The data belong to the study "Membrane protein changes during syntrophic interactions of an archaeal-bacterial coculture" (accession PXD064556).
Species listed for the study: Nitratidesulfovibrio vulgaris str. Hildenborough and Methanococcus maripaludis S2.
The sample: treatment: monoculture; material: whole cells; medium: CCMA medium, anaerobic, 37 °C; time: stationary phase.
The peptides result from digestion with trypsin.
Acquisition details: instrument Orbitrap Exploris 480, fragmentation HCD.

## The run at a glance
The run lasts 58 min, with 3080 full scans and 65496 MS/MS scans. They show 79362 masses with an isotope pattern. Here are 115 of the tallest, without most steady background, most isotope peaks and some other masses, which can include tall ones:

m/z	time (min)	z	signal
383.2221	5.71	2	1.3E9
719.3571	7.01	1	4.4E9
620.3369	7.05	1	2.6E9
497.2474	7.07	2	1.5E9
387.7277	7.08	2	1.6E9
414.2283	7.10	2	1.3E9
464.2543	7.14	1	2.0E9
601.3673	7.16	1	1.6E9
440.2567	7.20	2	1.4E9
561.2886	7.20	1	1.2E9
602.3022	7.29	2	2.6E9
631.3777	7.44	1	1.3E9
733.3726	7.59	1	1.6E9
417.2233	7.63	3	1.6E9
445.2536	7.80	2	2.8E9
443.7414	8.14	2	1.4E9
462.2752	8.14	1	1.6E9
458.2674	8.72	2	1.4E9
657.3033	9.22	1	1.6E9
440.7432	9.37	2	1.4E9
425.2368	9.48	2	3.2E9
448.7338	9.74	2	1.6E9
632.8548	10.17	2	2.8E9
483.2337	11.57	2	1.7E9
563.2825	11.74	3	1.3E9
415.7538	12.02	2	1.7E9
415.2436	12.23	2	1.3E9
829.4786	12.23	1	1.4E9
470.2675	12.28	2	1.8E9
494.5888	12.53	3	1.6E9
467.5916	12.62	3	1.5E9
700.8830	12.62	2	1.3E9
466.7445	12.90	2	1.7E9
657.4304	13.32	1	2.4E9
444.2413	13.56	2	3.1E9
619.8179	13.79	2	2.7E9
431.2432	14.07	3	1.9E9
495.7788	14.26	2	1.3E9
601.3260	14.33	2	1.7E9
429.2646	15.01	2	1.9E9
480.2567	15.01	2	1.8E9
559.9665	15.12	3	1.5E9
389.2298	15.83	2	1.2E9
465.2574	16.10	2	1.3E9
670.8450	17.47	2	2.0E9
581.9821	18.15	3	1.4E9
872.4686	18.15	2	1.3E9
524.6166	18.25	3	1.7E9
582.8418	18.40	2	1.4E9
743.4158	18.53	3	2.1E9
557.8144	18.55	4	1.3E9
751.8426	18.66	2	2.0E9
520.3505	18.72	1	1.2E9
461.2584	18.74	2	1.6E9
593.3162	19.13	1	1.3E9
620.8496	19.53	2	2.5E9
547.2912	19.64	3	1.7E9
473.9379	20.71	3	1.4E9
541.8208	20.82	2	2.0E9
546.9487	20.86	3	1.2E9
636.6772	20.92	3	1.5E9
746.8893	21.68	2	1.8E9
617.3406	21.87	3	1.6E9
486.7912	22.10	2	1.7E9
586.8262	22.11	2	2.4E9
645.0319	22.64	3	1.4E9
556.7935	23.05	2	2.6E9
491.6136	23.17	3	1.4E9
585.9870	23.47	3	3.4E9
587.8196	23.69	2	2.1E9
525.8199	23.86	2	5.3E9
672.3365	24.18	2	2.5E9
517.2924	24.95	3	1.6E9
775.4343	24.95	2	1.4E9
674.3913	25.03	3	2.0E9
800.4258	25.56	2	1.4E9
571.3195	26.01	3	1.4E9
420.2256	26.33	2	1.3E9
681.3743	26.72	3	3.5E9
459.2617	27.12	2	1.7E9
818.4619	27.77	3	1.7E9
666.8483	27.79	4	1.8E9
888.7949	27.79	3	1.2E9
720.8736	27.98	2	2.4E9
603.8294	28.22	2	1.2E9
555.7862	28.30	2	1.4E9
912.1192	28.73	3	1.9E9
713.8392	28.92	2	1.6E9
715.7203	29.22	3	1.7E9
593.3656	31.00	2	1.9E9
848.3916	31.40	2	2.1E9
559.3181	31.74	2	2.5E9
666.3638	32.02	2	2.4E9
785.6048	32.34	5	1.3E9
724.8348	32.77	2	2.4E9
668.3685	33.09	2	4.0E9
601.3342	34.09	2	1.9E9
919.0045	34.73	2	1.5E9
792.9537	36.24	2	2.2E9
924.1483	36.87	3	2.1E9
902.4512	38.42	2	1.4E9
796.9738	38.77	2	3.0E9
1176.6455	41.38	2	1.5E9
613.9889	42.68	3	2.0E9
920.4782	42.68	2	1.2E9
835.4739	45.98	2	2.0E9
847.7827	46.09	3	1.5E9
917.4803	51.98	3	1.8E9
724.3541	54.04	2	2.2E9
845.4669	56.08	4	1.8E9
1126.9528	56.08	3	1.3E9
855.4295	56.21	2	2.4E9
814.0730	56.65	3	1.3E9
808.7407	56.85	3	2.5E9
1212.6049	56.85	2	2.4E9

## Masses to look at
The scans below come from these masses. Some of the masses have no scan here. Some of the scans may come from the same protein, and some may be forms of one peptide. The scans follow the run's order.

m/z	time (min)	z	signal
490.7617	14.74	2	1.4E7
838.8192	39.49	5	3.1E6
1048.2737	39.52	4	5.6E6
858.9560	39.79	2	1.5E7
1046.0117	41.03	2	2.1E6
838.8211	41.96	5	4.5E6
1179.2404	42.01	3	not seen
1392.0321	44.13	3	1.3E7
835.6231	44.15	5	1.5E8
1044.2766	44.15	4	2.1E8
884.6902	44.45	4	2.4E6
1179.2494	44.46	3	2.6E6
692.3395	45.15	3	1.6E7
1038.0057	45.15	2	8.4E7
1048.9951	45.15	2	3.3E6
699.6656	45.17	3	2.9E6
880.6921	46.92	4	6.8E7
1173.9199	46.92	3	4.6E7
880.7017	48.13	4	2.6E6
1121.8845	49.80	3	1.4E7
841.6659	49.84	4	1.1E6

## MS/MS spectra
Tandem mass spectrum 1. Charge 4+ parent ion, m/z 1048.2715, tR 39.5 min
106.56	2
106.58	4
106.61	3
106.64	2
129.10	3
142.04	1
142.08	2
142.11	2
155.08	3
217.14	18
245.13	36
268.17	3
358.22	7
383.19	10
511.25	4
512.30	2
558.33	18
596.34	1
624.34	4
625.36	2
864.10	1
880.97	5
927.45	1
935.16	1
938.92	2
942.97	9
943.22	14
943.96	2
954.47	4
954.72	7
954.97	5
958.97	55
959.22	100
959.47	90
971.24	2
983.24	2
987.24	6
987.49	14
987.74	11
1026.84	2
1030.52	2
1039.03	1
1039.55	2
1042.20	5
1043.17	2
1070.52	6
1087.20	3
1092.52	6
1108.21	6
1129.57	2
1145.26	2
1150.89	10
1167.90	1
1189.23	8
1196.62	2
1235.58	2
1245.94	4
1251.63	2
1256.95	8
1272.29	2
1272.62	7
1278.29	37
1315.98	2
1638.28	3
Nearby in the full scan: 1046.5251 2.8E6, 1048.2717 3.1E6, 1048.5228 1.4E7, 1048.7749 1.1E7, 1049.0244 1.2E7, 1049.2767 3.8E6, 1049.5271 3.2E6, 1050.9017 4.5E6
Peaks accounted for:
  558.33 y5
  880.97 y16^2
  1070.52 y28^3
  1108.21 y29^3 +I
  1150.89 y31^3 +GA
  1189.23 y32^3 +D
  1245.94 y34^3 +GL
  1278.29 y35^3 +P
  958.97 y35^4
  1315.98 y36^3 +I
  987.24 y36^4
  245.13 b2 +ML
  358.22 b3 +I
  129.10 y1-H2O
  1092.52 b20-H2O^2
  217.14 a2
  268.17 internal IPG
  383.19 internal PGLD
  511.25 internal PGLDGA
  959.22 y35^4 13C
  959.47 y35^4 13C2
  987.49 y36^4 13C
  987.74 y36^4 13C2
Peptide call: MLIPGLDGAIM(ox)EMNVGEERELDLTAENAFGKRDPSQVK
Est. probability: 45%
Next best: MLIPGLDGAIMEM(ox)NVGEERELDLTAENAFGKRDPSQVK (confidence 40%)
Source protein: peptidylprolyl isomerase (slyD, Q6LZQ2)

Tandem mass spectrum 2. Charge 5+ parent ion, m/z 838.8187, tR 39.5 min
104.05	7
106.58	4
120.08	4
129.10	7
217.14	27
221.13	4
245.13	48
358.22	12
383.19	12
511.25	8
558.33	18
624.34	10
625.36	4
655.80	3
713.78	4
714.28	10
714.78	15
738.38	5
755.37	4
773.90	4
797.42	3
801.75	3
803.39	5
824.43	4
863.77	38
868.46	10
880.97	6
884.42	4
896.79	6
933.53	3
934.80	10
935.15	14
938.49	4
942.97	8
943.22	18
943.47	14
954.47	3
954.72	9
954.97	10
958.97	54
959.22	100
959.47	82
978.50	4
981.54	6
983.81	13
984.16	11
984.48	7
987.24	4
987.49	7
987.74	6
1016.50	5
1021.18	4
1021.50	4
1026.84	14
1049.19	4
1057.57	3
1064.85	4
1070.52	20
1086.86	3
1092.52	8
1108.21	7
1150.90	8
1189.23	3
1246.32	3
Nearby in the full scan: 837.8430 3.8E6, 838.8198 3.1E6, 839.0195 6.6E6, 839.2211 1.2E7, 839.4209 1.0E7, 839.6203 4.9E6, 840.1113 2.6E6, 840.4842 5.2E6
Peaks accounted for:
  558.33 y5
  738.38 y13^2
  773.90 y14^2 +A
  824.43 y15^2 +T
  880.97 y16^2 +L
  938.49 y17^2 +D
  801.75 y21^3
  863.77 y23^3 +GE
  896.79 y24^3 +V
  934.80 y25^3 +N
  983.81 y26^3 +M(ox)
  1026.84 y27^3 +E
  1070.52 y28^3 +M
  1108.21 y29^3 +I
  1150.90 y31^3 +GA
  1189.23 y32^3 +D
  245.13 b2 +ML
  358.22 b3 +I
  625.36 b6 +PGL
  797.42 b8 +DG
  868.46 b9 +A
  981.54 b10 +I
  129.10 y1-H2O
  1092.52 b20-H2O^2
  217.14 a2
  383.19 internal PGLD
  511.25 internal PGLDGA
  104.05 imm(M)
  120.08 imm(F)
Peptide call: MLIPGLDGAIMEM(ox)NVGEERELDLTAENAFGKRDPSQVK
Est. probability: 55%
Next best: MLIPGLDGAIM(ox)EMNVGEERELDLTAENAFGKRDPSQVK (confidence 45%)
Source protein: peptidylprolyl isomerase (slyD, Q6LZQ2)

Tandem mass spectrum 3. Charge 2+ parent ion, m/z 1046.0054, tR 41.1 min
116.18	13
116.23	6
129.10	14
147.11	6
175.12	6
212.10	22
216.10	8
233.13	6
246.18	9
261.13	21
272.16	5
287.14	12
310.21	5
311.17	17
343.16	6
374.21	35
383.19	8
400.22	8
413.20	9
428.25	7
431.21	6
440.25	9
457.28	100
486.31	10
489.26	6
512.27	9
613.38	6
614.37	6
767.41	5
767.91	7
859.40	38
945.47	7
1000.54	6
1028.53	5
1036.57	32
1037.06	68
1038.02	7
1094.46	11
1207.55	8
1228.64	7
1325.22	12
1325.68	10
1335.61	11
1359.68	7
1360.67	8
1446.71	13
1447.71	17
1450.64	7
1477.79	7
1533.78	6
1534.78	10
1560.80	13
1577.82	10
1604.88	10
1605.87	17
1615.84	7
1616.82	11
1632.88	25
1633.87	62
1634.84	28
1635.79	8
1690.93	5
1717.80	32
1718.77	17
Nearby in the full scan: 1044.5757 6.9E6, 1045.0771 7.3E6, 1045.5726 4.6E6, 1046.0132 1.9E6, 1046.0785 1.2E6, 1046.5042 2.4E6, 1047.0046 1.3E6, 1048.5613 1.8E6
Peaks accounted for:
  175.12 y1 +R
  1094.46 y9
  1207.55 y10 +I
  1335.61 y12 +GA
  1450.64 y13 +D
  1717.80 y16 +PGL
  859.40 y16^2
  261.13 b2 +M(ox)L
  374.21 b3 +I
  287.14 y2-NH3
  310.21 b3-CH4SO
  233.13 a2
  383.19 internal PGLD
Peptide call: M(ox)LIPGLDGAIMEMNVGEER
Est. probability: 90%
Source protein: peptidylprolyl isomerase (slyD, Q6LZQ2)

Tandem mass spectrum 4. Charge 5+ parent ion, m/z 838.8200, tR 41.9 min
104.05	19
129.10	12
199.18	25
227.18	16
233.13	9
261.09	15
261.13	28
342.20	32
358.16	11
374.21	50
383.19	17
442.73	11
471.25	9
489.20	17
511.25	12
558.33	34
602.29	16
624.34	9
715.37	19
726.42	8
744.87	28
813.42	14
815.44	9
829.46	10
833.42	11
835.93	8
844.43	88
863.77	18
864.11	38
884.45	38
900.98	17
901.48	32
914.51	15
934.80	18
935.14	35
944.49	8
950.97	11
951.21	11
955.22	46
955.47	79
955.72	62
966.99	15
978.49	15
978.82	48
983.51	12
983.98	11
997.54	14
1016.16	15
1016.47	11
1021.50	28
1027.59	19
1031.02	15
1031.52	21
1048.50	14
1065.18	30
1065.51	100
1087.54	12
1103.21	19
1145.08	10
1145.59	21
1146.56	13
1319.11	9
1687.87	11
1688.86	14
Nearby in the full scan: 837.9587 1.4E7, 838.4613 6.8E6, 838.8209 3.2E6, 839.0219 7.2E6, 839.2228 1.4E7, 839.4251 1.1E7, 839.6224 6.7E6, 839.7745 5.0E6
Peaks accounted for:
  558.33 y5
  829.46 y7 +RD
  863.77 y23^3
  934.80 y25^3 +NV
  978.49 y26^3 +M
  1021.50 y27^3 +E
  1065.18 y28^3 +M
  261.13 b2 +M(ox)L
  374.21 b3 +I
  813.42 b8
  884.45 b9 +A
  997.54 b10 +I
  129.10 y1-H2O
  233.13 a2
  342.20 internal LDL
  358.16 internal ELD
  383.19 internal PGLD
  471.25 internal ELDL
  511.25 internal PGLDGA
  104.05 imm(M)
  864.11 y23^3 13C
  935.14 y25^3 13C
  978.82 y26^3 13C
  1065.51 y28^3 13C
Peptide call: M(ox)LIPGLDGAIMEMNVGEERELDLTAENAFGKRDPSQVK
Est. probability: 90%
Source protein: peptidylprolyl isomerase (slyD, Q6LZQ2)

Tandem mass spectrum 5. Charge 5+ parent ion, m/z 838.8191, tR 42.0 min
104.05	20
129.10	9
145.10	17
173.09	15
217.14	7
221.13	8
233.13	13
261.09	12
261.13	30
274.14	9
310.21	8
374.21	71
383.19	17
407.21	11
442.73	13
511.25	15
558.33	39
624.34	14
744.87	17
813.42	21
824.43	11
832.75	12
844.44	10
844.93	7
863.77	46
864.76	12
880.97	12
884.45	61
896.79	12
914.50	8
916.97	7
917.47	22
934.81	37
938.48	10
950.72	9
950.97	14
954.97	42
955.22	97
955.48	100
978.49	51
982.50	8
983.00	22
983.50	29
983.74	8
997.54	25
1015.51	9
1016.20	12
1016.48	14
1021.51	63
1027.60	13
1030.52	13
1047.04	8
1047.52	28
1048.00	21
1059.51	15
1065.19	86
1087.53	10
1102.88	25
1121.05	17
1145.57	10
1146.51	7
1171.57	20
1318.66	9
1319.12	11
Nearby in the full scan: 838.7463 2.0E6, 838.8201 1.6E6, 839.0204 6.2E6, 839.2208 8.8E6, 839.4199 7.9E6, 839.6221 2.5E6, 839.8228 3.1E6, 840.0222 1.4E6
Same precursor as scan 4 and at about the same time. The peaks in common include scan 4's b9, b10, y5, y23^3, y25^3, y26^3, y27^3 and y28^3.
Peaks accounted for:
  558.33 y5
  824.43 y15^2
  880.97 y16^2 +L
  938.48 y17^2 +D
  863.77 y23^3
  896.79 y24^3 +V
  934.81 y25^3 +N
  978.49 y26^3 +M
  1021.51 y27^3 +E
  1065.19 y28^3 +M
  1102.88 y29^3 +I
  1145.57 y31^3 +GA
  261.13 b2 +M(ox)L
  374.21 b3 +I
  813.42 b8
  884.45 b9 +A
  997.54 b10 +I
  129.10 y1-H2O
  310.21 b3-CH4SO
  233.13 a2
  145.10 internal TA-CO
  173.09 internal TA
  261.09 internal ME
  383.19 internal PGLD
  511.25 internal PGLDGA
  104.05 imm(M)
Peptide call: M(ox)LIPGLDGAIMEMNVGEERELDLTAENAFGKRDPSQVK
Est. probability: 90%
Source protein: peptidylprolyl isomerase (slyD, Q6LZQ2)

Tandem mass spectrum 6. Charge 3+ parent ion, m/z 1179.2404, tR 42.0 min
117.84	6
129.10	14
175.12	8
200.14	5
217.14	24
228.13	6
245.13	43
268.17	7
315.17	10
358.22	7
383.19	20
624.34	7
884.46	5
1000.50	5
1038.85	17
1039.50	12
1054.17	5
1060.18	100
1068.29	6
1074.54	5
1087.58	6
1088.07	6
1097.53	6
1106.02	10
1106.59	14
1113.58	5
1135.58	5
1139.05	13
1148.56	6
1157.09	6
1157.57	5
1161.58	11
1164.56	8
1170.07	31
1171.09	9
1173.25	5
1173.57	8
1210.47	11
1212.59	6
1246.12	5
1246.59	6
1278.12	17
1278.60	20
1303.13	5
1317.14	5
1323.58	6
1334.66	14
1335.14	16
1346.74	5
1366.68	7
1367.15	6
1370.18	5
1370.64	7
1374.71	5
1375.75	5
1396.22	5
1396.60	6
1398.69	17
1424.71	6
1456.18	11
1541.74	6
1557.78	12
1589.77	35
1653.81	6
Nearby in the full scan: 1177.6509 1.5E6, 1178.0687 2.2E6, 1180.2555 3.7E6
Peaks accounted for:
  175.12 y1 +R
  1106.59 y10
  1074.54 y19^2
  1212.59 y21^2 +EM(ox)
  1278.12 y22^2 +M
  1334.66 y23^2 +I
  1370.18 y24^2 +A
  1398.69 y25^2 +G
  1456.18 y26^2 +D
  1589.77 y29^2 +PGL
  1060.18 y29^3
  245.13 b2 +ML
  358.22 b3 +I
  1139.05 y20-H2O^2
  1366.68 y25-CH4SO^2
  1370.64 b13-H2O
  217.14 a2
  1173.25 precursor-H2O^3
  1173.57 precursor-NH3^3
  268.17 internal IPG
  383.19 internal PGLD
Peptide call: MLIPGLDGAIMEM(ox)NVGEERELDLTAENAFGKR
Est. probability: 75%
Next best: MLIPGLDGAIM(ox)EMNVGEERELDLTAENAFGKR (confidence 15%)
Source protein: peptidylprolyl isomerase (slyD, Q6LZQ2)

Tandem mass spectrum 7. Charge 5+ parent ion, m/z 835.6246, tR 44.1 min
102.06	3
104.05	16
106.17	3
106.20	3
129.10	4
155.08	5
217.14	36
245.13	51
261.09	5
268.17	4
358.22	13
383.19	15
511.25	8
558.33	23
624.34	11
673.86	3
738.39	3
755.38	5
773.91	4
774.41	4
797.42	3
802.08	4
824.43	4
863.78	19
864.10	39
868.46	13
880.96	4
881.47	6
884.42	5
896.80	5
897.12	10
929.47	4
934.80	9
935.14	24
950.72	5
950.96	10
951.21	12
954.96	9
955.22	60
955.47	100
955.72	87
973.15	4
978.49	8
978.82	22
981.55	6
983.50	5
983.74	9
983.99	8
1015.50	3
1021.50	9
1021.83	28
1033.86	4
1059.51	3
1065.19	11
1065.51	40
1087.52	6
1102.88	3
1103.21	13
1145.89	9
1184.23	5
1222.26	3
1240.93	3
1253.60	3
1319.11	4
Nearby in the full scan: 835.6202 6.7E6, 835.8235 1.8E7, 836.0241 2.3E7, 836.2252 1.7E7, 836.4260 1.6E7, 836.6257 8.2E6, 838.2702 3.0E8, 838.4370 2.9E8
Against scan 5, the neutral mass is about 15.97 Da lighter. Recurring here: scan 5's y16^2, y23^3, y24^3, y25^3, y26^3, y27^3, y28^3 and y29^3. Moved by the same mass: scan 5's b9 to 868.46.
Peaks accounted for:
  558.33 y5
  673.86 y12^2
  738.39 y13^2 +E
  773.91 y14^2 +A
  824.43 y15^2 +T
  880.96 y16^2 +L
  863.78 y23^3
  896.80 y24^3 +V
  934.80 y25^3 +N
  978.49 y26^3 +M
  1021.50 y27^3 +E
  1065.19 y28^3 +M
  1102.88 y29^3 +I
  245.13 b2 +ML
  358.22 b3 +I
  797.42 b8
  868.46 b9 +A
  981.55 b10 +I
  129.10 y1-H2O
  929.47 y17-H2O^2
  217.14 a2
  268.17 internal IPG
  383.19 internal PGLD
  511.25 internal PGLDGA
  102.06 imm(E)
  104.05 imm(M)
  774.41 y14^2 13C
  881.47 y16^2 13C
  897.12 y24^3 13C
  935.14 y25^3 13C
  978.82 y26^3 13C
  1021.83 y27^3 13C
Peptide call: MLIPGLDGAIMEMNVGEERELDLTAENAFGKRDPSQVK
Est. probability: 90%
Source protein: peptidylprolyl isomerase (slyD, Q6LZQ2)

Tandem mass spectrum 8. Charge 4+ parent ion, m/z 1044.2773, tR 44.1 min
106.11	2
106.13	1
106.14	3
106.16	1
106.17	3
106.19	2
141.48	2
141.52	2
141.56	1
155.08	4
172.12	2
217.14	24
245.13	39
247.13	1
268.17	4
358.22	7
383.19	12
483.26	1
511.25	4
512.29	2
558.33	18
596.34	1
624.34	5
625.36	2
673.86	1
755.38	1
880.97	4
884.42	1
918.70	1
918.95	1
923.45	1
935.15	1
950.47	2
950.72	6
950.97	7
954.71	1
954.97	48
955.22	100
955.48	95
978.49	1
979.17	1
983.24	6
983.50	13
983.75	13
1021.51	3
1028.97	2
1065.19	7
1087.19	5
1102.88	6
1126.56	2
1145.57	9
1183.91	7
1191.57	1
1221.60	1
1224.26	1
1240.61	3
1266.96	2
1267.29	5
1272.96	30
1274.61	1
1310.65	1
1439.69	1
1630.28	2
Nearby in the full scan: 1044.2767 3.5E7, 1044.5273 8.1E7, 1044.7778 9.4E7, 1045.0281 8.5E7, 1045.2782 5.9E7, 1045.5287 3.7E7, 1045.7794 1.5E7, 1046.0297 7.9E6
Same neutral mass as scan 7, in a different charge state and at about the same time. The peaks in common include that scan's b3, y5, y12^2, y16^2, y26^3, y27^3, y28^3 and y29^3.
Peaks accounted for:
  558.33 y5
  673.86 y12^2
  880.97 y16^2
  978.49 y26^3
  1021.51 y27^3 +E
  1065.19 y28^3 +M
  1102.88 y29^3 +I
  1126.56 y30^3 +A
  1145.57 y31^3 +G
  1183.91 y32^3 +D
  1221.60 y33^3 +L
  1240.61 y34^3 +G
  1272.96 y35^3 +P
  954.97 y35^4
  1310.65 y36^3 +I
  983.24 y36^4
  245.13 b2 +ML
  358.22 b3 +I
  512.29 b5 +PG
  217.14 a2
  268.17 internal IPG
  383.19 internal PGLD
  511.25 internal PGLDGA
  955.22 y35^4 13C
  955.48 y35^4 13C2
  983.50 y36^4 13C
  983.75 y36^4 13C2
Peptide call: MLIPGLDGAIMEMNVGEERELDLTAENAFGKRDPSQVK
Est. probability: 90%
Source protein: peptidylprolyl isomerase (slyD, Q6LZQ2)

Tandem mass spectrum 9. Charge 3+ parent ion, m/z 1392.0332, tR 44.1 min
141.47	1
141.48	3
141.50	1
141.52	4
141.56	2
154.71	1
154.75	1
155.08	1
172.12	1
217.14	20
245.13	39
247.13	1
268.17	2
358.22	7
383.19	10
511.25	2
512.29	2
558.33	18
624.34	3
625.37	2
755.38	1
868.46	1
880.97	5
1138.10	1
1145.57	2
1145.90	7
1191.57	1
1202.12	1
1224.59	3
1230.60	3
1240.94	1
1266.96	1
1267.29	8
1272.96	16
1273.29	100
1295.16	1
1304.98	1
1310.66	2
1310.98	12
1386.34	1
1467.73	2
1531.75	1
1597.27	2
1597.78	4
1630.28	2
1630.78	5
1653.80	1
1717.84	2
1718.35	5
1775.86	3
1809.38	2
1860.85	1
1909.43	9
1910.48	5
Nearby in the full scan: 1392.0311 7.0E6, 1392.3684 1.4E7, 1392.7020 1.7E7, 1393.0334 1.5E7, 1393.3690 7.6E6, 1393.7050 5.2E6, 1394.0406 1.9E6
The same neutral mass as scan 8, in a different charge state and at about the same time. Recurring here: scan 8's b2, b3, b5, y5, y16^2, y35^3 and y36^3.
Peaks accounted for:
  558.33 y5
  880.97 y16^2
  1202.12 y21^2
  1295.16 y23^2 +GE
  1531.75 y27^2
  1597.27 y28^2 +M
  1653.80 y29^2 +I
  1717.84 y31^2 +GA
  1272.96 y35^3
  1310.66 y36^3 +I
  245.13 b2 +ML
  358.22 b3 +I
  512.29 b5 +PG
  625.37 b6 +L
  868.46 b9 +DGA
  217.14 a2
  1386.34 precursor-NH3^3
  268.17 internal IPG
  383.19 internal PGLD
  511.25 internal PGLDGA
  1597.78 y28^2 13C
  1718.35 y31^2 13C
Peptide call: MLIPGLDGAIMEMNVGEERELDLTAENAFGKRDPSQVK
Est. probability: 90%
Source protein: peptidylprolyl isomerase (slyD, Q6LZQ2)

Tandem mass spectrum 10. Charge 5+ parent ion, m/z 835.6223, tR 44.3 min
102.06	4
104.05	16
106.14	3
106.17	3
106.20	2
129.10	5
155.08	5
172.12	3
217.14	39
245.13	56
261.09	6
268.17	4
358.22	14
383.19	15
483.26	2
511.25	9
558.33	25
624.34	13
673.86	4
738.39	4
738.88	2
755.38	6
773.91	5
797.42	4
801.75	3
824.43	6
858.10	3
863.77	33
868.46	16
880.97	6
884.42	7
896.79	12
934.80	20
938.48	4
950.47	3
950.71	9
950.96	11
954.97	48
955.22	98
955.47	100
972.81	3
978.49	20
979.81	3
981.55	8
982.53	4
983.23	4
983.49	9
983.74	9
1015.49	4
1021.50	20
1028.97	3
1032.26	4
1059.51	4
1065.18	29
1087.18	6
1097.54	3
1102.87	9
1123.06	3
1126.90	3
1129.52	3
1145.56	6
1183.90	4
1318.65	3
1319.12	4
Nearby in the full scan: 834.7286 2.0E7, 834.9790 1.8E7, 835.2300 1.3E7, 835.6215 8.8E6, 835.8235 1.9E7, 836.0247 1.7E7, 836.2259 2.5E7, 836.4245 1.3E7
Same neutral mass as scan 9, in a different charge state and at about the same time. The peaks in common include scan 9's b2, b3, b9, y5 and y16^2.
Peaks accounted for:
  558.33 y5
  673.86 y12^2
  738.39 y13^2 +E
  773.91 y14^2 +A
  824.43 y15^2 +T
  880.97 y16^2 +L
  938.48 y17^2 +D
  801.75 y21^3
  863.77 y23^3 +GE
  896.79 y24^3 +V
  934.80 y25^3 +N
  978.49 y26^3 +M
  1021.50 y27^3 +E
  1065.18 y28^3 +M
  1102.87 y29^3 +I
  1145.56 y31^3 +GA
  1183.90 y32^3 +D
  245.13 b2 +ML
  358.22 b3 +I
  797.42 b8
  868.46 b9 +A
  981.55 b10 +I
  129.10 y1-H2O
  217.14 a2
  155.08 internal PG
  261.09 internal ME
  268.17 internal IPG
  383.19 internal PGLD
  511.25 internal PGLDGA
  102.06 imm(E)
  104.05 imm(M)
Peptide call: MLIPGLDGAIMEMNVGEERELDLTAENAFGKRDPSQVK
Est. probability: 99%
Source protein: peptidylprolyl isomerase (slyD, Q6LZQ2)

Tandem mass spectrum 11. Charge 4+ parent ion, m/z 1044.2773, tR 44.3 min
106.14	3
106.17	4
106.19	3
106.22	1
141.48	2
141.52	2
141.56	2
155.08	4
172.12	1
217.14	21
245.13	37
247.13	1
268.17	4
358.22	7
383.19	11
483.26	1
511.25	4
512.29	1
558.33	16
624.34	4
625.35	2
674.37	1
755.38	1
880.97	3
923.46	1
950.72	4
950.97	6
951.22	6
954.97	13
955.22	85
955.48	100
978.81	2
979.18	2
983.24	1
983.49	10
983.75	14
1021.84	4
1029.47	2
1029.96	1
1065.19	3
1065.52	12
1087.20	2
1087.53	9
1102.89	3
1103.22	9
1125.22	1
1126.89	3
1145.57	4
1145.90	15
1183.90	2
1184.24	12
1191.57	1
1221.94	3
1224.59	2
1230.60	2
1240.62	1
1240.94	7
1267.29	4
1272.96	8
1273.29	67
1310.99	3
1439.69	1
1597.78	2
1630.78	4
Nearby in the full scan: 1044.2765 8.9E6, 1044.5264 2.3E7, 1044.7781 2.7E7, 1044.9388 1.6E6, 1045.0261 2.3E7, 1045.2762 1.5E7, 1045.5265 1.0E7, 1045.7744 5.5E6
The same precursor as scan 8 and at about the same time. Shared peaks include scan 8's y28^3, y29^3, y31^3, y32^3, y34^3, y35^3, y35^4 and y36^4.
Peaks accounted for:
  558.33 y5
  880.97 y16^2
  1065.19 y28^3
  1102.89 y29^3 +I
  1145.57 y31^3 +GA
  1183.90 y32^3 +D
  1240.62 y34^3 +GL
  1272.96 y35^3 +P
  954.97 y35^4
  983.24 y36^4 +I
  245.13 b2 +ML
  358.22 b3 +I
  512.29 b5 +PG
  217.14 a2
  1103.22 y29^3 13C
Peptide call: MLIPGLDGAIMEMNVGEERELDLTAENAFGKRDPSQVK
Est. probability: 90%
Source protein: peptidylprolyl isomerase (slyD, Q6LZQ2)

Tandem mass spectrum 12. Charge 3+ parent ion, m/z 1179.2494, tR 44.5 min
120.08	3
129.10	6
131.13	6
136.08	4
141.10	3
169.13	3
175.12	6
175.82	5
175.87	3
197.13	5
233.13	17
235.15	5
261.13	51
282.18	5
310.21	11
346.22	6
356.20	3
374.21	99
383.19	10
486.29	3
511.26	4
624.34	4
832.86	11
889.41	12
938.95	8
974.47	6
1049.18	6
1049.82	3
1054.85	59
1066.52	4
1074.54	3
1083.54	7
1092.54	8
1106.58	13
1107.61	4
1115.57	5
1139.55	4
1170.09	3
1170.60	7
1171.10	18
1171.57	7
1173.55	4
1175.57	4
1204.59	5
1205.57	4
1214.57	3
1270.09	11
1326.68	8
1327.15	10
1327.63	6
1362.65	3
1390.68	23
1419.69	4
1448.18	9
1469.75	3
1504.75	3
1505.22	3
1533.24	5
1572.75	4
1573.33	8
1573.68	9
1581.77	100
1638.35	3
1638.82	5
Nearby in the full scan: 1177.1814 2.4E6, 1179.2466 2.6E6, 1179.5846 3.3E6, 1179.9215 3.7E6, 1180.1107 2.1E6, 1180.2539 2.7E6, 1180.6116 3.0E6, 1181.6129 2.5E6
Against scan 4, this peptide measures about 654.34 Da lighter. Shared peaks include scan 4's b2 and b3. Shifted by that mass: scan 4's y7 to 175.12 (y1 here).
Peaks accounted for:
  175.12 y1 +R
  1106.58 y10
  1074.54 y19^2
  1204.59 y21^2 +EM
  1270.09 y22^2 +M
  1390.68 y25^2 +GAI
  1448.18 y26^2 +D
  1504.75 y27^2 +L
  1533.24 y28^2 +G
  1581.77 y29^2 +P
  1054.85 y29^3
  1092.54 y30^3 +I
  261.13 b2 +M(ox)L
  374.21 b3 +I
  1572.75 y29-H2O^2
  197.13 b2-CH4SO
  310.21 b3-CH4SO
  356.20 b3-H2O
  233.13 a2
  346.22 a3
  1173.55 precursor-NH3^3
  383.19 internal PGLD
  511.26 internal PGLDGA
  120.08 imm(F)
Peptide call: M(ox)LIPGLDGAIMEMNVGEERELDLTAENAFGKR
Est. probability: 90%
Source protein: peptidylprolyl isomerase (slyD, Q6LZQ2)

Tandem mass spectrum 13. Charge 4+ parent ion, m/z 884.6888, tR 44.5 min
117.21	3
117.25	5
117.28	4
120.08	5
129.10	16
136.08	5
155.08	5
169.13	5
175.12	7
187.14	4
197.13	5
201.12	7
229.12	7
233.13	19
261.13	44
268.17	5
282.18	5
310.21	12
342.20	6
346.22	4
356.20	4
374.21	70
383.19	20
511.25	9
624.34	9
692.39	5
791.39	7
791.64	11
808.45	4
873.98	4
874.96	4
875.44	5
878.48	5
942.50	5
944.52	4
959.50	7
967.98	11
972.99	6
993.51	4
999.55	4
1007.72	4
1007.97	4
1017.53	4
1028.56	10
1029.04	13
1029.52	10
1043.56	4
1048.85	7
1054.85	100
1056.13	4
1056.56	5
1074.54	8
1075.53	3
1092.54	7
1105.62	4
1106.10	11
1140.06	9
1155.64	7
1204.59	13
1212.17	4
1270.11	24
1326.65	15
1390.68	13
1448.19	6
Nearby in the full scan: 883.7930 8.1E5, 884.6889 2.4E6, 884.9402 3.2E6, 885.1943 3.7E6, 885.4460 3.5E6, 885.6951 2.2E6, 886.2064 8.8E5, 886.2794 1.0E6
The same neutral mass as scan 12, in a different charge state and at about the same time. The peaks in common include that scan's y1, y19^2, y21^2, y22^2, y25^2, y26^2, y29^3 and y30^3.
Peaks accounted for:
  175.12 y1 +R
  692.39 y6
  993.51 y9 +TAE
  874.96 y15^2
  967.98 y17^2 +GE
  1017.53 y18^2 +V
  1074.54 y19^2 +N
  1140.06 y20^2 +M
  1204.59 y21^2 +E
  1270.11 y22^2 +M
  1326.65 y23^2 +I
  1390.68 y25^2 +GA
  1448.19 y26^2 +D
  1054.85 y29^3 +PGL
  791.39 y29^4
  1092.54 y30^3 +I
  261.13 b2 +M(ox)L
  374.21 b3 +I
  875.44 y8-NH3
  197.13 b2-CH4SO
  310.21 b3-CH4SO
  356.20 b3-H2O
  233.13 a2
  346.22 a3
  155.08 internal PG
  201.12 internal LD-CO
  229.12 internal LD
  268.17 internal IPG
  342.20 internal LDL
  383.19 internal PGLD
  511.25 internal PGLDGA
  120.08 imm(F)
  791.64 y29^4 13C
Peptide call: M(ox)LIPGLDGAIMEMNVGEERELDLTAENAFGKR
Est. probability: 90%
Source protein: peptidylprolyl isomerase (slyD, Q6LZQ2)

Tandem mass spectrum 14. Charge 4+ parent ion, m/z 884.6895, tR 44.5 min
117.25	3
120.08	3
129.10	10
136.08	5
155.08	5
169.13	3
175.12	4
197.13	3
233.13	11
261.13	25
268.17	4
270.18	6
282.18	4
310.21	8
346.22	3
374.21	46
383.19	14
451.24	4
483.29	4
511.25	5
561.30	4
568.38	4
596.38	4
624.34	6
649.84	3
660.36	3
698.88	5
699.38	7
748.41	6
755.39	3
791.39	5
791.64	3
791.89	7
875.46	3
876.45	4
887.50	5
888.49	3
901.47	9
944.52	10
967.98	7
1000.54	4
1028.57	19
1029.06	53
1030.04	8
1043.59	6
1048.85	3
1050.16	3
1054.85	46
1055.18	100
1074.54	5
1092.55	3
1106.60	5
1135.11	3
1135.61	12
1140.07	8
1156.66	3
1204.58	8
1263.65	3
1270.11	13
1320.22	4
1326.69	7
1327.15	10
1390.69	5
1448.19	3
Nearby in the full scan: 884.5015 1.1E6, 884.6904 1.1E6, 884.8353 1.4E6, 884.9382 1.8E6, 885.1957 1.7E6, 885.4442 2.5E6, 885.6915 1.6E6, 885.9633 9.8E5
The same neutral mass as scan 12, in a different charge state and at about the same time. Shared peaks include that scan's y10, y19^2, y21^2, y22^2, y25^2, y26^2, y29^3 and y30^3.
Peaks accounted for:
  175.12 y1 +R
  1106.60 y10
  967.98 y17^2
  1074.54 y19^2 +NV
  1140.07 y20^2 +M
  1204.58 y21^2 +E
  1270.11 y22^2 +M
  1390.69 y25^2 +GAI
  1448.19 y26^2 +D
  1054.85 y29^3 +PGL
  791.39 y29^4
  1092.55 y30^3 +I
  261.13 b2 +M(ox)L
  374.21 b3 +I
  197.13 b2-CH4SO
  310.21 b3-CH4SO
  233.13 a2
  346.22 a3
  268.17 internal IPG
  383.19 internal PGLD
  511.25 internal PGLDGA
  120.08 imm(F)
  791.64 y29^4 13C
  1055.18 y29^3 13C
Peptide call: M(ox)LIPGLDGAIMEMNVGEERELDLTAENAFGKR
Est. probability: 90%
Source protein: peptidylprolyl isomerase (slyD, Q6LZQ2)

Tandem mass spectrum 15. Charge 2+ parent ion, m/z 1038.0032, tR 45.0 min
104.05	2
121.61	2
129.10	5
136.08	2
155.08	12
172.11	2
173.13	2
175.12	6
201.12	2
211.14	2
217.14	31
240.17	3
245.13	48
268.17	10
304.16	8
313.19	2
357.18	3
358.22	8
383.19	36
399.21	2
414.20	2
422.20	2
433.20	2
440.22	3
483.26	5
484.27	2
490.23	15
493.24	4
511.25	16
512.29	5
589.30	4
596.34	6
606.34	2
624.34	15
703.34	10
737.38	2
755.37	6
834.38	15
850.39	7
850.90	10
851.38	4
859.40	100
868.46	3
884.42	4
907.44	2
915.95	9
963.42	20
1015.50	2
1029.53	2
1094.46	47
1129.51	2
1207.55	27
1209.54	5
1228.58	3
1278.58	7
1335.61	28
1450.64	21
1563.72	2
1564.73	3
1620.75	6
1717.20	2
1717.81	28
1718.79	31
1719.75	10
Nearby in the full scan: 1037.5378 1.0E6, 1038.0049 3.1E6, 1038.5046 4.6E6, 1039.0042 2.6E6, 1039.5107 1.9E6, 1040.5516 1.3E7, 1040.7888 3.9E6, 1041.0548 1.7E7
Compared with scan 3, the neutral mass is about 16.00 Da lighter. Shared peaks include scan 3's y1, y9, y10, y12, y13, y16 and y16^2. Moved by the same mass: that scan's b3 to 358.22.
Peaks accounted for:
  175.12 y1 +R
  304.16 y2 +E
  433.20 y3 +E
  490.23 y4 +G
  589.30 y5 +V
  703.34 y6 +N
  834.38 y7 +M
  963.42 y8 +E
  1094.46 y9 +M
  1207.55 y10 +I
  1278.58 y11 +A
  1335.61 y12 +G
  1450.64 y13 +D
  1563.72 y14 +L
  1620.75 y15 +G
  1717.81 y16 +P
  859.40 y16^2
  915.95 y17^2 +I
  245.13 b2 +ML
  358.22 b3 +I
  512.29 b5 +PG
  868.46 b9
  850.39 y16-H2O^2
  850.90 y16-NH3^2
  217.14 a2
  155.08 internal PG
  211.14 internal IP
  268.17 internal IPG
  357.18 internal LDGA
  383.19 internal PGLD
  440.22 internal PGLDG
  511.25 internal PGLDGA
  104.05 imm(M)
  1564.73 y14 13C
Peptide call: MLIPGLDGAIMEMNVGEER
Est. probability: 99%
Source protein: peptidylprolyl isomerase (slyD, Q6LZQ2)

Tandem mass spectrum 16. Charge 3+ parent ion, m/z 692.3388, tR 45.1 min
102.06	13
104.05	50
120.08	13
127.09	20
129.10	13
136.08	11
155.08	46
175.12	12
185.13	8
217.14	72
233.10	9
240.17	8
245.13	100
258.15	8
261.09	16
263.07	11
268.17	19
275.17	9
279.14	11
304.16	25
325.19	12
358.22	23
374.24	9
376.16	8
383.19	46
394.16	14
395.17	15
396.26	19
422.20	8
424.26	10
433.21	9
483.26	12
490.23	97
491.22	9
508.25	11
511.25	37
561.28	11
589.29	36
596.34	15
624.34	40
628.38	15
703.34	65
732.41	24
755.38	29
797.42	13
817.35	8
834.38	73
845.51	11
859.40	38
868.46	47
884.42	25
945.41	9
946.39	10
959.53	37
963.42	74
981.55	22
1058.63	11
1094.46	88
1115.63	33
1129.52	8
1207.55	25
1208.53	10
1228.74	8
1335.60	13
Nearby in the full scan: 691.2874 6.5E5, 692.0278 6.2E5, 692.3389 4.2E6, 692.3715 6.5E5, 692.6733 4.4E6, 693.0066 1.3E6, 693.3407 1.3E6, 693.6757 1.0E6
Same neutral mass as scan 15, in a different charge state and at about the same time. The peaks in common include scan 15's y5, y6, y7, y8, y9, y10, y12 and y16^2.
Peaks accounted for:
  175.12 y1 +R
  304.16 y2 +E
  433.21 y3 +E
  490.23 y4 +G
  589.29 y5 +V
  703.34 y6 +N
  834.38 y7 +M
  963.42 y8 +E
  1094.46 y9 +M
  1207.55 y10 +I
  1335.60 y12 +GA
  859.40 y16^2
  245.13 b2 +ML
  358.22 b3 +I
  797.42 b8
  868.46 b9 +A
  981.55 b10 +I
  817.35 y7-NH3
  945.41 y8-H2O
  946.39 y8-NH3
  217.14 a2
  127.09 internal PG-CO
  155.08 internal PG
  185.13 internal AI
  233.10 internal ME-CO
  261.09 internal ME
  268.17 internal IPG
  383.19 internal PGLD
  511.25 internal PGLDGA
  102.06 imm(E)
  104.05 imm(M)
Peptide call: MLIPGLDGAIMEMNVGEER
Est. probability: 99%
Source protein: peptidylprolyl isomerase (slyD, Q6LZQ2)

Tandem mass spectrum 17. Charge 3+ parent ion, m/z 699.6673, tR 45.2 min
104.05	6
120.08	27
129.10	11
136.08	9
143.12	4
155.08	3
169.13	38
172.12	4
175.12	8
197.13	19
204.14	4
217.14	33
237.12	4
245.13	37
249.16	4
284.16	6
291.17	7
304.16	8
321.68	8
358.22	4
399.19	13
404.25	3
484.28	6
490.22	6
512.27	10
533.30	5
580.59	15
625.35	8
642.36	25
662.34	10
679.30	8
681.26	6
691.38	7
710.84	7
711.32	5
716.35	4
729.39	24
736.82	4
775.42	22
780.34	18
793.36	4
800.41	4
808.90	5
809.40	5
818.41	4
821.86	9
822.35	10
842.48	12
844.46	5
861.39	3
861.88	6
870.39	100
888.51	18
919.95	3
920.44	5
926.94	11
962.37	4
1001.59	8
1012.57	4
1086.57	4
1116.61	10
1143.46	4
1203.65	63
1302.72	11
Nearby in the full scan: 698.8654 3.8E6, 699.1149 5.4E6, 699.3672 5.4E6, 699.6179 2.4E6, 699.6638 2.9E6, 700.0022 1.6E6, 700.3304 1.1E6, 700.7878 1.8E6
Compared with scan 16, this peptide measures about 21.99 Da heavier. The peaks in common include scan 16's b2, b3, y1, y2 and y4. Shifted by that mass, divided by the ion's charge: that scan's y16^2 to 870.39.
Peaks accounted for:
  175.12 y1 +R
  304.16 y2 +E
  490.22 y4 +GE
  679.30 y12^2
  736.82 y13^2 +D
  793.36 y14^2 +L
  821.86 y15^2 +G
  870.39 y16^2 +P
  580.59 y16^3
  926.94 y17^2 +I
  245.13 b2 +ML
  358.22 b3 +I
  861.39 y16-H2O^2
  861.88 y16-NH3^2
  217.14 a2
  104.05 imm(M)
Peptide call: MLIPGLDGAIMEMNVGEER + a sodium ion in place of a proton (+21.982 Da) (site open)
Est. probability: 90%
Source protein: peptidylprolyl isomerase (slyD, Q6LZQ2)

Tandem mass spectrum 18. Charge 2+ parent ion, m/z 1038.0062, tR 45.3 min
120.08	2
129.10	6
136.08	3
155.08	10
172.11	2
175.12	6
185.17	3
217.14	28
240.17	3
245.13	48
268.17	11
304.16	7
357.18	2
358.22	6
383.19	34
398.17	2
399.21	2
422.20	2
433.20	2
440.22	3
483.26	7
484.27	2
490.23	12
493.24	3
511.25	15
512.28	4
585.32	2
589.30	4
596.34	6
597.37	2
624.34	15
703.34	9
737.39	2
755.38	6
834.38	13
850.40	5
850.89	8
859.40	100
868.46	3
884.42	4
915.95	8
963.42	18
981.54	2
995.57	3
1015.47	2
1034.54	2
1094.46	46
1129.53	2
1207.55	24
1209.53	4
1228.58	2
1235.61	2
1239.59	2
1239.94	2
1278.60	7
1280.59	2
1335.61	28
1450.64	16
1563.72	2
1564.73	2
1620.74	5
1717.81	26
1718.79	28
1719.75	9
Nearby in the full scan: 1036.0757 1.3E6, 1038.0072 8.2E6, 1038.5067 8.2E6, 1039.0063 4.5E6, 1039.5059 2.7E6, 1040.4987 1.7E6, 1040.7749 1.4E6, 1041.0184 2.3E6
Same neutral mass as scan 16, in a different charge state and at about the same time. The peaks in common include that scan's y5, y6, y7, y8, y9, y10, y12 and y16^2.
Peaks accounted for:
  175.12 y1 +R
  304.16 y2 +E
  433.20 y3 +E
  490.23 y4 +G
  589.30 y5 +V
  703.34 y6 +N
  834.38 y7 +M
  963.42 y8 +E
  1094.46 y9 +M
  1207.55 y10 +I
  1335.61 y12 +GA
  1450.64 y13 +D
  1563.72 y14 +L
  1620.74 y15 +G
  1717.81 y16 +P
  859.40 y16^2
  915.95 y17^2 +I
  245.13 b2 +ML
  358.22 b3 +I
  868.46 b9
  850.40 y16-H2O^2
  850.89 y16-NH3^2
  217.14 a2
  155.08 internal PG
  268.17 internal IPG
  357.18 internal LDGA
  383.19 internal PGLD
  440.22 internal PGLDG
  511.25 internal PGLDGA
  1564.73 y14 13C
Peptide call: MLIPGLDGAIMEMNVGEER
Est. probability: 99%
Source protein: peptidylprolyl isomerase (slyD, Q6LZQ2)

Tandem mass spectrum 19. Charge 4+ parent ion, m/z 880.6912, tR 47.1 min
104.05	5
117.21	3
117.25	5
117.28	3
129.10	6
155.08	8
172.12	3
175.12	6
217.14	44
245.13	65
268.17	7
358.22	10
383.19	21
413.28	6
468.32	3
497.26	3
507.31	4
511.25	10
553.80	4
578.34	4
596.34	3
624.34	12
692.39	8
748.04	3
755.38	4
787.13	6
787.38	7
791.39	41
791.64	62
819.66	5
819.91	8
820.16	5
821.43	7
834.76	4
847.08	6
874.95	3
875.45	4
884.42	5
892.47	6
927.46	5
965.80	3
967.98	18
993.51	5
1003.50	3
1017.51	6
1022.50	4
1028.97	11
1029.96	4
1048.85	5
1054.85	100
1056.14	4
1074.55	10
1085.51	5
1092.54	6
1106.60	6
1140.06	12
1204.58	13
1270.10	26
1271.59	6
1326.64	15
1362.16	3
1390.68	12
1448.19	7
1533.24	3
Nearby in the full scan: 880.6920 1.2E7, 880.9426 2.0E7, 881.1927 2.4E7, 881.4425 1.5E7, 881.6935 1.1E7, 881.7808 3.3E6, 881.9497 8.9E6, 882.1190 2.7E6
Compared with scan 13, this peptide measures about 15.99 Da lighter. Shared peaks include that scan's y21^2, y22^2, y23^2, y25^2, y26^2, y29^3, y29^4 and y30^3. Shifted by that mass: that scan's b2 to 245.13, b3 to 358.22.
Peaks accounted for:
  175.12 y1 +R
  507.31 y4 +FGK
  578.34 y5 +A
  692.39 y6 +N
  821.43 y7 +E
  892.47 y8 +A
  993.51 y9 +T
  497.26 y9^2
  1106.60 y10 +L
  553.80 y10^2
  874.95 y15^2
  967.98 y17^2 +GE
  1017.51 y18^2 +V
  1074.55 y19^2 +N
  1140.06 y20^2 +M
  1204.58 y21^2 +E
  1270.10 y22^2 +M
  847.08 y22^3
  1326.64 y23^2 +I
  1362.16 y24^2 +A
  1390.68 y25^2 +G
  927.46 y25^3
  1448.19 y26^2 +D
  965.80 y26^3
  1003.50 y27^3 +L
  1533.24 y28^2 +G
  1022.50 y28^3
  1054.85 y29^3 +P
  791.39 y29^4
  1092.54 y30^3 +I
  819.66 y30^4
  245.13 b2 +ML
  358.22 b3 +I
  875.45 y8-NH3
  217.14 a2
  155.08 internal PG
  268.17 internal IPG
  383.19 internal PGLD
  511.25 internal PGLDGA
  104.05 imm(M)
  791.64 y29^4 13C
  819.91 y30^4 13C
  820.16 y30^4 13C2
Peptide call: MLIPGLDGAIMEMNVGEERELDLTAENAFGKR
Est. probability: 99%
Source protein: peptidylprolyl isomerase (slyD, Q6LZQ2)

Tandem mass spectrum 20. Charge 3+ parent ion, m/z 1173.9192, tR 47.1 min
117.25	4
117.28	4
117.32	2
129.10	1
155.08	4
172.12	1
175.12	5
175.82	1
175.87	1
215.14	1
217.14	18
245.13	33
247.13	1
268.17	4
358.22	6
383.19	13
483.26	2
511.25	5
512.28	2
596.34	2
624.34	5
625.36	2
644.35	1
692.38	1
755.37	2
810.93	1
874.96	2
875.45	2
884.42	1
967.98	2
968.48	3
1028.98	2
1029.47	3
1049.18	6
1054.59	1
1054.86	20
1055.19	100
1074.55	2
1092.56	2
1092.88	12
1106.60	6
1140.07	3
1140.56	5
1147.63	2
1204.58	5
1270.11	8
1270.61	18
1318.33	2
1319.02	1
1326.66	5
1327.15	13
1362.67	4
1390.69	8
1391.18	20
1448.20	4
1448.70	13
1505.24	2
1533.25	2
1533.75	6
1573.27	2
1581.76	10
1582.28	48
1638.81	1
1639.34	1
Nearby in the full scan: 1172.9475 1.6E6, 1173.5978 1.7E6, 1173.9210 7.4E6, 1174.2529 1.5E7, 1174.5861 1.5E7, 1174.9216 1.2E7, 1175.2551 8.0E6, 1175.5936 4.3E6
Same neutral mass as scan 19, in a different charge state and at about the same time. Shared peaks include scan 19's y19^2, y20^2, y21^2, y22^2, y23^2, y25^2, y26^2 and y28^2.
Peaks accounted for:
  175.12 y1 +R
  692.38 y6
  1106.60 y10
  874.96 y15^2
  967.98 y17^2 +GE
  1074.55 y19^2 +NV
  1140.07 y20^2 +M
  1204.58 y21^2 +E
  1270.11 y22^2 +M
  1326.66 y23^2 +I
  1390.69 y25^2 +GA
  1448.20 y26^2 +D
  1533.25 y28^2 +GL
  1581.76 y29^2 +P
  245.13 b2 +ML
  358.22 b3 +I
  875.45 y8-NH3
  1573.27 y29-NH3^2
  217.14 a2
  268.17 internal IPG
  383.19 internal PGLD
  511.25 internal PGLDGA
  968.48 y17^2 13C
  1270.61 y22^2 13C
  1327.15 y23^2 13C
  1391.18 y25^2 13C
  1533.75 y28^2 13C
Peptide call: MLIPGLDGAIMEMNVGEERELDLTAENAFGKR
Est. probability: 90%
Source protein: peptidylprolyl isomerase (slyD, Q6LZQ2)

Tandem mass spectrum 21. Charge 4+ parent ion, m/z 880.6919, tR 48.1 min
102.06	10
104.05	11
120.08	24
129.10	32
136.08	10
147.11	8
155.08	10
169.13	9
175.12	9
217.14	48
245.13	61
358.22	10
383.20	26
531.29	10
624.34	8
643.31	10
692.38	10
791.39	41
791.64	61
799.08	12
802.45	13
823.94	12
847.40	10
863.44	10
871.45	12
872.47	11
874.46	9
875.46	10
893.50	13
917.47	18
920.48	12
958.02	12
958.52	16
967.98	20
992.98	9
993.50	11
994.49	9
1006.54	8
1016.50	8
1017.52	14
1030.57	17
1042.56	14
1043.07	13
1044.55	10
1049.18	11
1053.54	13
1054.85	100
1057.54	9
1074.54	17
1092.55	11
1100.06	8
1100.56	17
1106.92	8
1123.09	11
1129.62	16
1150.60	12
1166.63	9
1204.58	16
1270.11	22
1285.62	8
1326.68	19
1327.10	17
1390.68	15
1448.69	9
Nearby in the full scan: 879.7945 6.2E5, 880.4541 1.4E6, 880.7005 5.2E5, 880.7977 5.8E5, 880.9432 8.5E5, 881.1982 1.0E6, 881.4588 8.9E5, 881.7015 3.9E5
Same neutral mass as scan 20, in a different charge state. The peaks in common include scan 20's b3, y1, y6, y17^2, y19^2, y21^2, y22^2 and y25^2.
Peaks accounted for:
  175.12 y1 +R
  692.38 y6
  993.50 y9 +TAE
  967.98 y17^2
  1017.52 y18^2 +V
  1074.54 y19^2 +N
  1204.58 y21^2 +EM
  1270.11 y22^2 +M
  1390.68 y25^2 +GAI
  1054.85 y29^3
  791.39 y29^4
  1092.55 y30^3 +I
  245.13 b2 +ML
  358.22 b3 +I
  874.46 y8-H2O
  217.14 a2
  383.20 internal PGLD
  102.06 imm(E)
  104.05 imm(M)
  120.08 imm(F)
  791.64 y29^4 13C
  875.46 y8-H2O 13C
Peptide call: MLIPGLDGAIMEMNVGEERELDLTAENAFGKR
Est. probability: 90%
Source protein: peptidylprolyl isomerase (slyD, Q6LZQ2)
Probably co-isolated: EMKDLTNPNEIILVIDGTLGQQAK/3 at m/z 880.81, with y1 147.11, y5 531.29, y8 802.45, y9 917.47, y11 1129.62

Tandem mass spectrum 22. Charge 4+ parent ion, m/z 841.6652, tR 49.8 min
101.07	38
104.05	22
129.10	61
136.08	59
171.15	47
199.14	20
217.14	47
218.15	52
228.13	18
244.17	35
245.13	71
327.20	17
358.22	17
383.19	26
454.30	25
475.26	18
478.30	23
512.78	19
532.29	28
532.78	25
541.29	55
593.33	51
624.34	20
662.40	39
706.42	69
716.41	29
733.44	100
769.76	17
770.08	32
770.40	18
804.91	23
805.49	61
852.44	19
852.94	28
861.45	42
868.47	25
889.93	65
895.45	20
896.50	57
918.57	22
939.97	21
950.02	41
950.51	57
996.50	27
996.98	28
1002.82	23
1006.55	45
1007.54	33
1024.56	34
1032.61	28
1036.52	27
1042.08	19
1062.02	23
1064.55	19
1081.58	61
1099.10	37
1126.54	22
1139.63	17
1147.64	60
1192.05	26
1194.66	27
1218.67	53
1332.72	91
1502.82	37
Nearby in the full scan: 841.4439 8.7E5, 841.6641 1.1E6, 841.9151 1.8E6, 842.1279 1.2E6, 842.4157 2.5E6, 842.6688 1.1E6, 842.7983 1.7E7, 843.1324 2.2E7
Compared with scan 19, the neutral mass is about 156.10 Da lighter. Recurring here: scan 19's b2 and b3. Shifted by that mass, divided by the ion's charge: scan 19's y10 to 950.51 (y9 here), y17^2 to 889.93 (y16^2 here), y19^2 to 996.50 (y18^2 here), y20^2 to 1062.02 (y19^2 here), y21^2 to 1126.54 (y20^2 here).
Peaks accounted for:
  950.51 y9
  889.93 y16^2
  996.50 y18^2 +NV
  1062.02 y19^2 +M
  1126.54 y20^2 +E
  1192.05 y21^2 +M
  1002.82 y28^3
  245.13 b2 +ML
  358.22 b3 +I
  868.47 b9
  129.10 y1-H2O
  852.44 y15-H2O^2
  217.14 a2
  104.05 imm(M)
  852.94 y15-H2O^2 13C
Peptide call: MLIPGLDGAIMEMNVGEERELDLTAENAFGK
Est. probability: 90%
Source protein: peptidylprolyl isomerase (slyD, Q6LZQ2)

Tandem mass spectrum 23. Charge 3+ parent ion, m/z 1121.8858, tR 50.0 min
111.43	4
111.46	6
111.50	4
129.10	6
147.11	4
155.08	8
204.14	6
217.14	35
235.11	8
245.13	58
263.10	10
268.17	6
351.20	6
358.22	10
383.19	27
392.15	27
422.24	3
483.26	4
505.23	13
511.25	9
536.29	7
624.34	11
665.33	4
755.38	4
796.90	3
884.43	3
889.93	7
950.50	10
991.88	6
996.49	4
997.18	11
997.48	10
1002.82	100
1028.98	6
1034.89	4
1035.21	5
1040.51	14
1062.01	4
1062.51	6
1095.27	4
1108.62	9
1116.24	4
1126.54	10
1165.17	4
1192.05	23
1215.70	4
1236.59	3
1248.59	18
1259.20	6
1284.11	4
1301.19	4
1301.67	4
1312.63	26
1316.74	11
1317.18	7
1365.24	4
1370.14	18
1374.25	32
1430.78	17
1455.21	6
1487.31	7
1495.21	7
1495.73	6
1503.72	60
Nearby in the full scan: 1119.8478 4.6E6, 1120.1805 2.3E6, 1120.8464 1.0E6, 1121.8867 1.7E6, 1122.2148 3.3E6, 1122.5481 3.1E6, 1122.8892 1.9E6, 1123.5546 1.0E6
The same neutral mass as scan 22, at another charge and at about the same time. The peaks in common include scan 22's b3, y9, y16^2, y18^2, y19^2, y20^2, y21^2 and y28^3.
Peaks accounted for:
  147.11 y1 +K
  204.14 y2 +G
  351.20 y3 +F
  422.24 y4 +A
  536.29 y5 +N
  665.33 y6 +E
  950.50 y9 +LTA
  796.90 y14^2
  889.93 y16^2 +GE
  996.49 y18^2 +NV
  1062.01 y19^2 +M
  1126.54 y20^2 +E
  1192.05 y21^2 +M
  1248.59 y22^2 +I
  1284.11 y23^2 +A
  1312.63 y24^2 +G
  1370.14 y25^2 +D
  1455.21 y27^2 +GL
  1503.72 y28^2 +P
  1002.82 y28^3
  1040.51 y29^3 +I
  245.13 b2 +ML
  358.22 b3 +I
  129.10 y1-H2O
  1495.21 y28-NH3^2
  217.14 a2
  155.08 internal PG
  268.17 internal IPG
  383.19 internal PGLD
  511.25 internal PGLDGA
  1062.51 y19^2 13C
Peptide call: MLIPGLDGAIMEMNVGEERELDLTAENAFGK
Est. probability: 99%
Source protein: peptidylprolyl isomerase (slyD, Q6LZQ2)

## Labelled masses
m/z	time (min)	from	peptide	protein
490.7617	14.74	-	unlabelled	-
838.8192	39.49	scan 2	MLIPGLDGAIMEM(ox)NVGEERELDLTAENAFGKRDPSQVK (site uncertain)	slyD
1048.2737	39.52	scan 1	MLIPGLDGAIM(ox)EMNVGEERELDLTAENAFGKRDPSQVK (site uncertain)	slyD
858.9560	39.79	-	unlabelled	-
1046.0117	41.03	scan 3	M(ox)LIPGLDGAIMEMNVGEER	slyD
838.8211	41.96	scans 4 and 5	M(ox)LIPGLDGAIMEMNVGEERELDLTAENAFGKRDPSQVK	slyD
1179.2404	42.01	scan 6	MLIPGLDGAIMEM(ox)NVGEERELDLTAENAFGKR (site uncertain)	slyD
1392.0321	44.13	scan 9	MLIPGLDGAIMEMNVGEERELDLTAENAFGKRDPSQVK	slyD
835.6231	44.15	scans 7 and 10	MLIPGLDGAIMEMNVGEERELDLTAENAFGKRDPSQVK	slyD
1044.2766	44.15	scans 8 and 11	MLIPGLDGAIMEMNVGEERELDLTAENAFGKRDPSQVK	slyD
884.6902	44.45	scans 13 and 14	M(ox)LIPGLDGAIMEMNVGEERELDLTAENAFGKR	slyD
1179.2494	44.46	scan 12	M(ox)LIPGLDGAIMEMNVGEERELDLTAENAFGKR	slyD
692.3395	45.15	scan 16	MLIPGLDGAIMEMNVGEER	slyD
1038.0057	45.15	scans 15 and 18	MLIPGLDGAIMEMNVGEER	slyD
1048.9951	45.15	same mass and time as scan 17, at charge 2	MLIPGLDGAIMEMNVGEER and a sodium ion in place of a proton (+21.982 Da), position not fixed by the fragments	slyD
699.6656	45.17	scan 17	MLIPGLDGAIMEMNVGEER plus a sodium ion in place of a proton (+21.982 Da), site not determined	slyD
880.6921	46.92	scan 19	MLIPGLDGAIMEMNVGEERELDLTAENAFGKR	slyD
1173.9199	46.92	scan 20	MLIPGLDGAIMEMNVGEERELDLTAENAFGKR	slyD
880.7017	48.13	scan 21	MLIPGLDGAIMEMNVGEERELDLTAENAFGKR	slyD
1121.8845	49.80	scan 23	MLIPGLDGAIMEMNVGEERELDLTAENAFGK	slyD
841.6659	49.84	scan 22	MLIPGLDGAIMEMNVGEERELDLTAENAFGK	slyD

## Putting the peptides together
- Scans 1, 2, 3, 4, 5, 6, 7, 8, 9, 10, 11, 12, 13, 14, 15, 16, 17, 18, 19, 20, 21, 22 and 23: 4 peptides of peptidylprolyl isomerase (slyD, Q6LZQ2). These scans cover residues 51-88 of its 228 residues.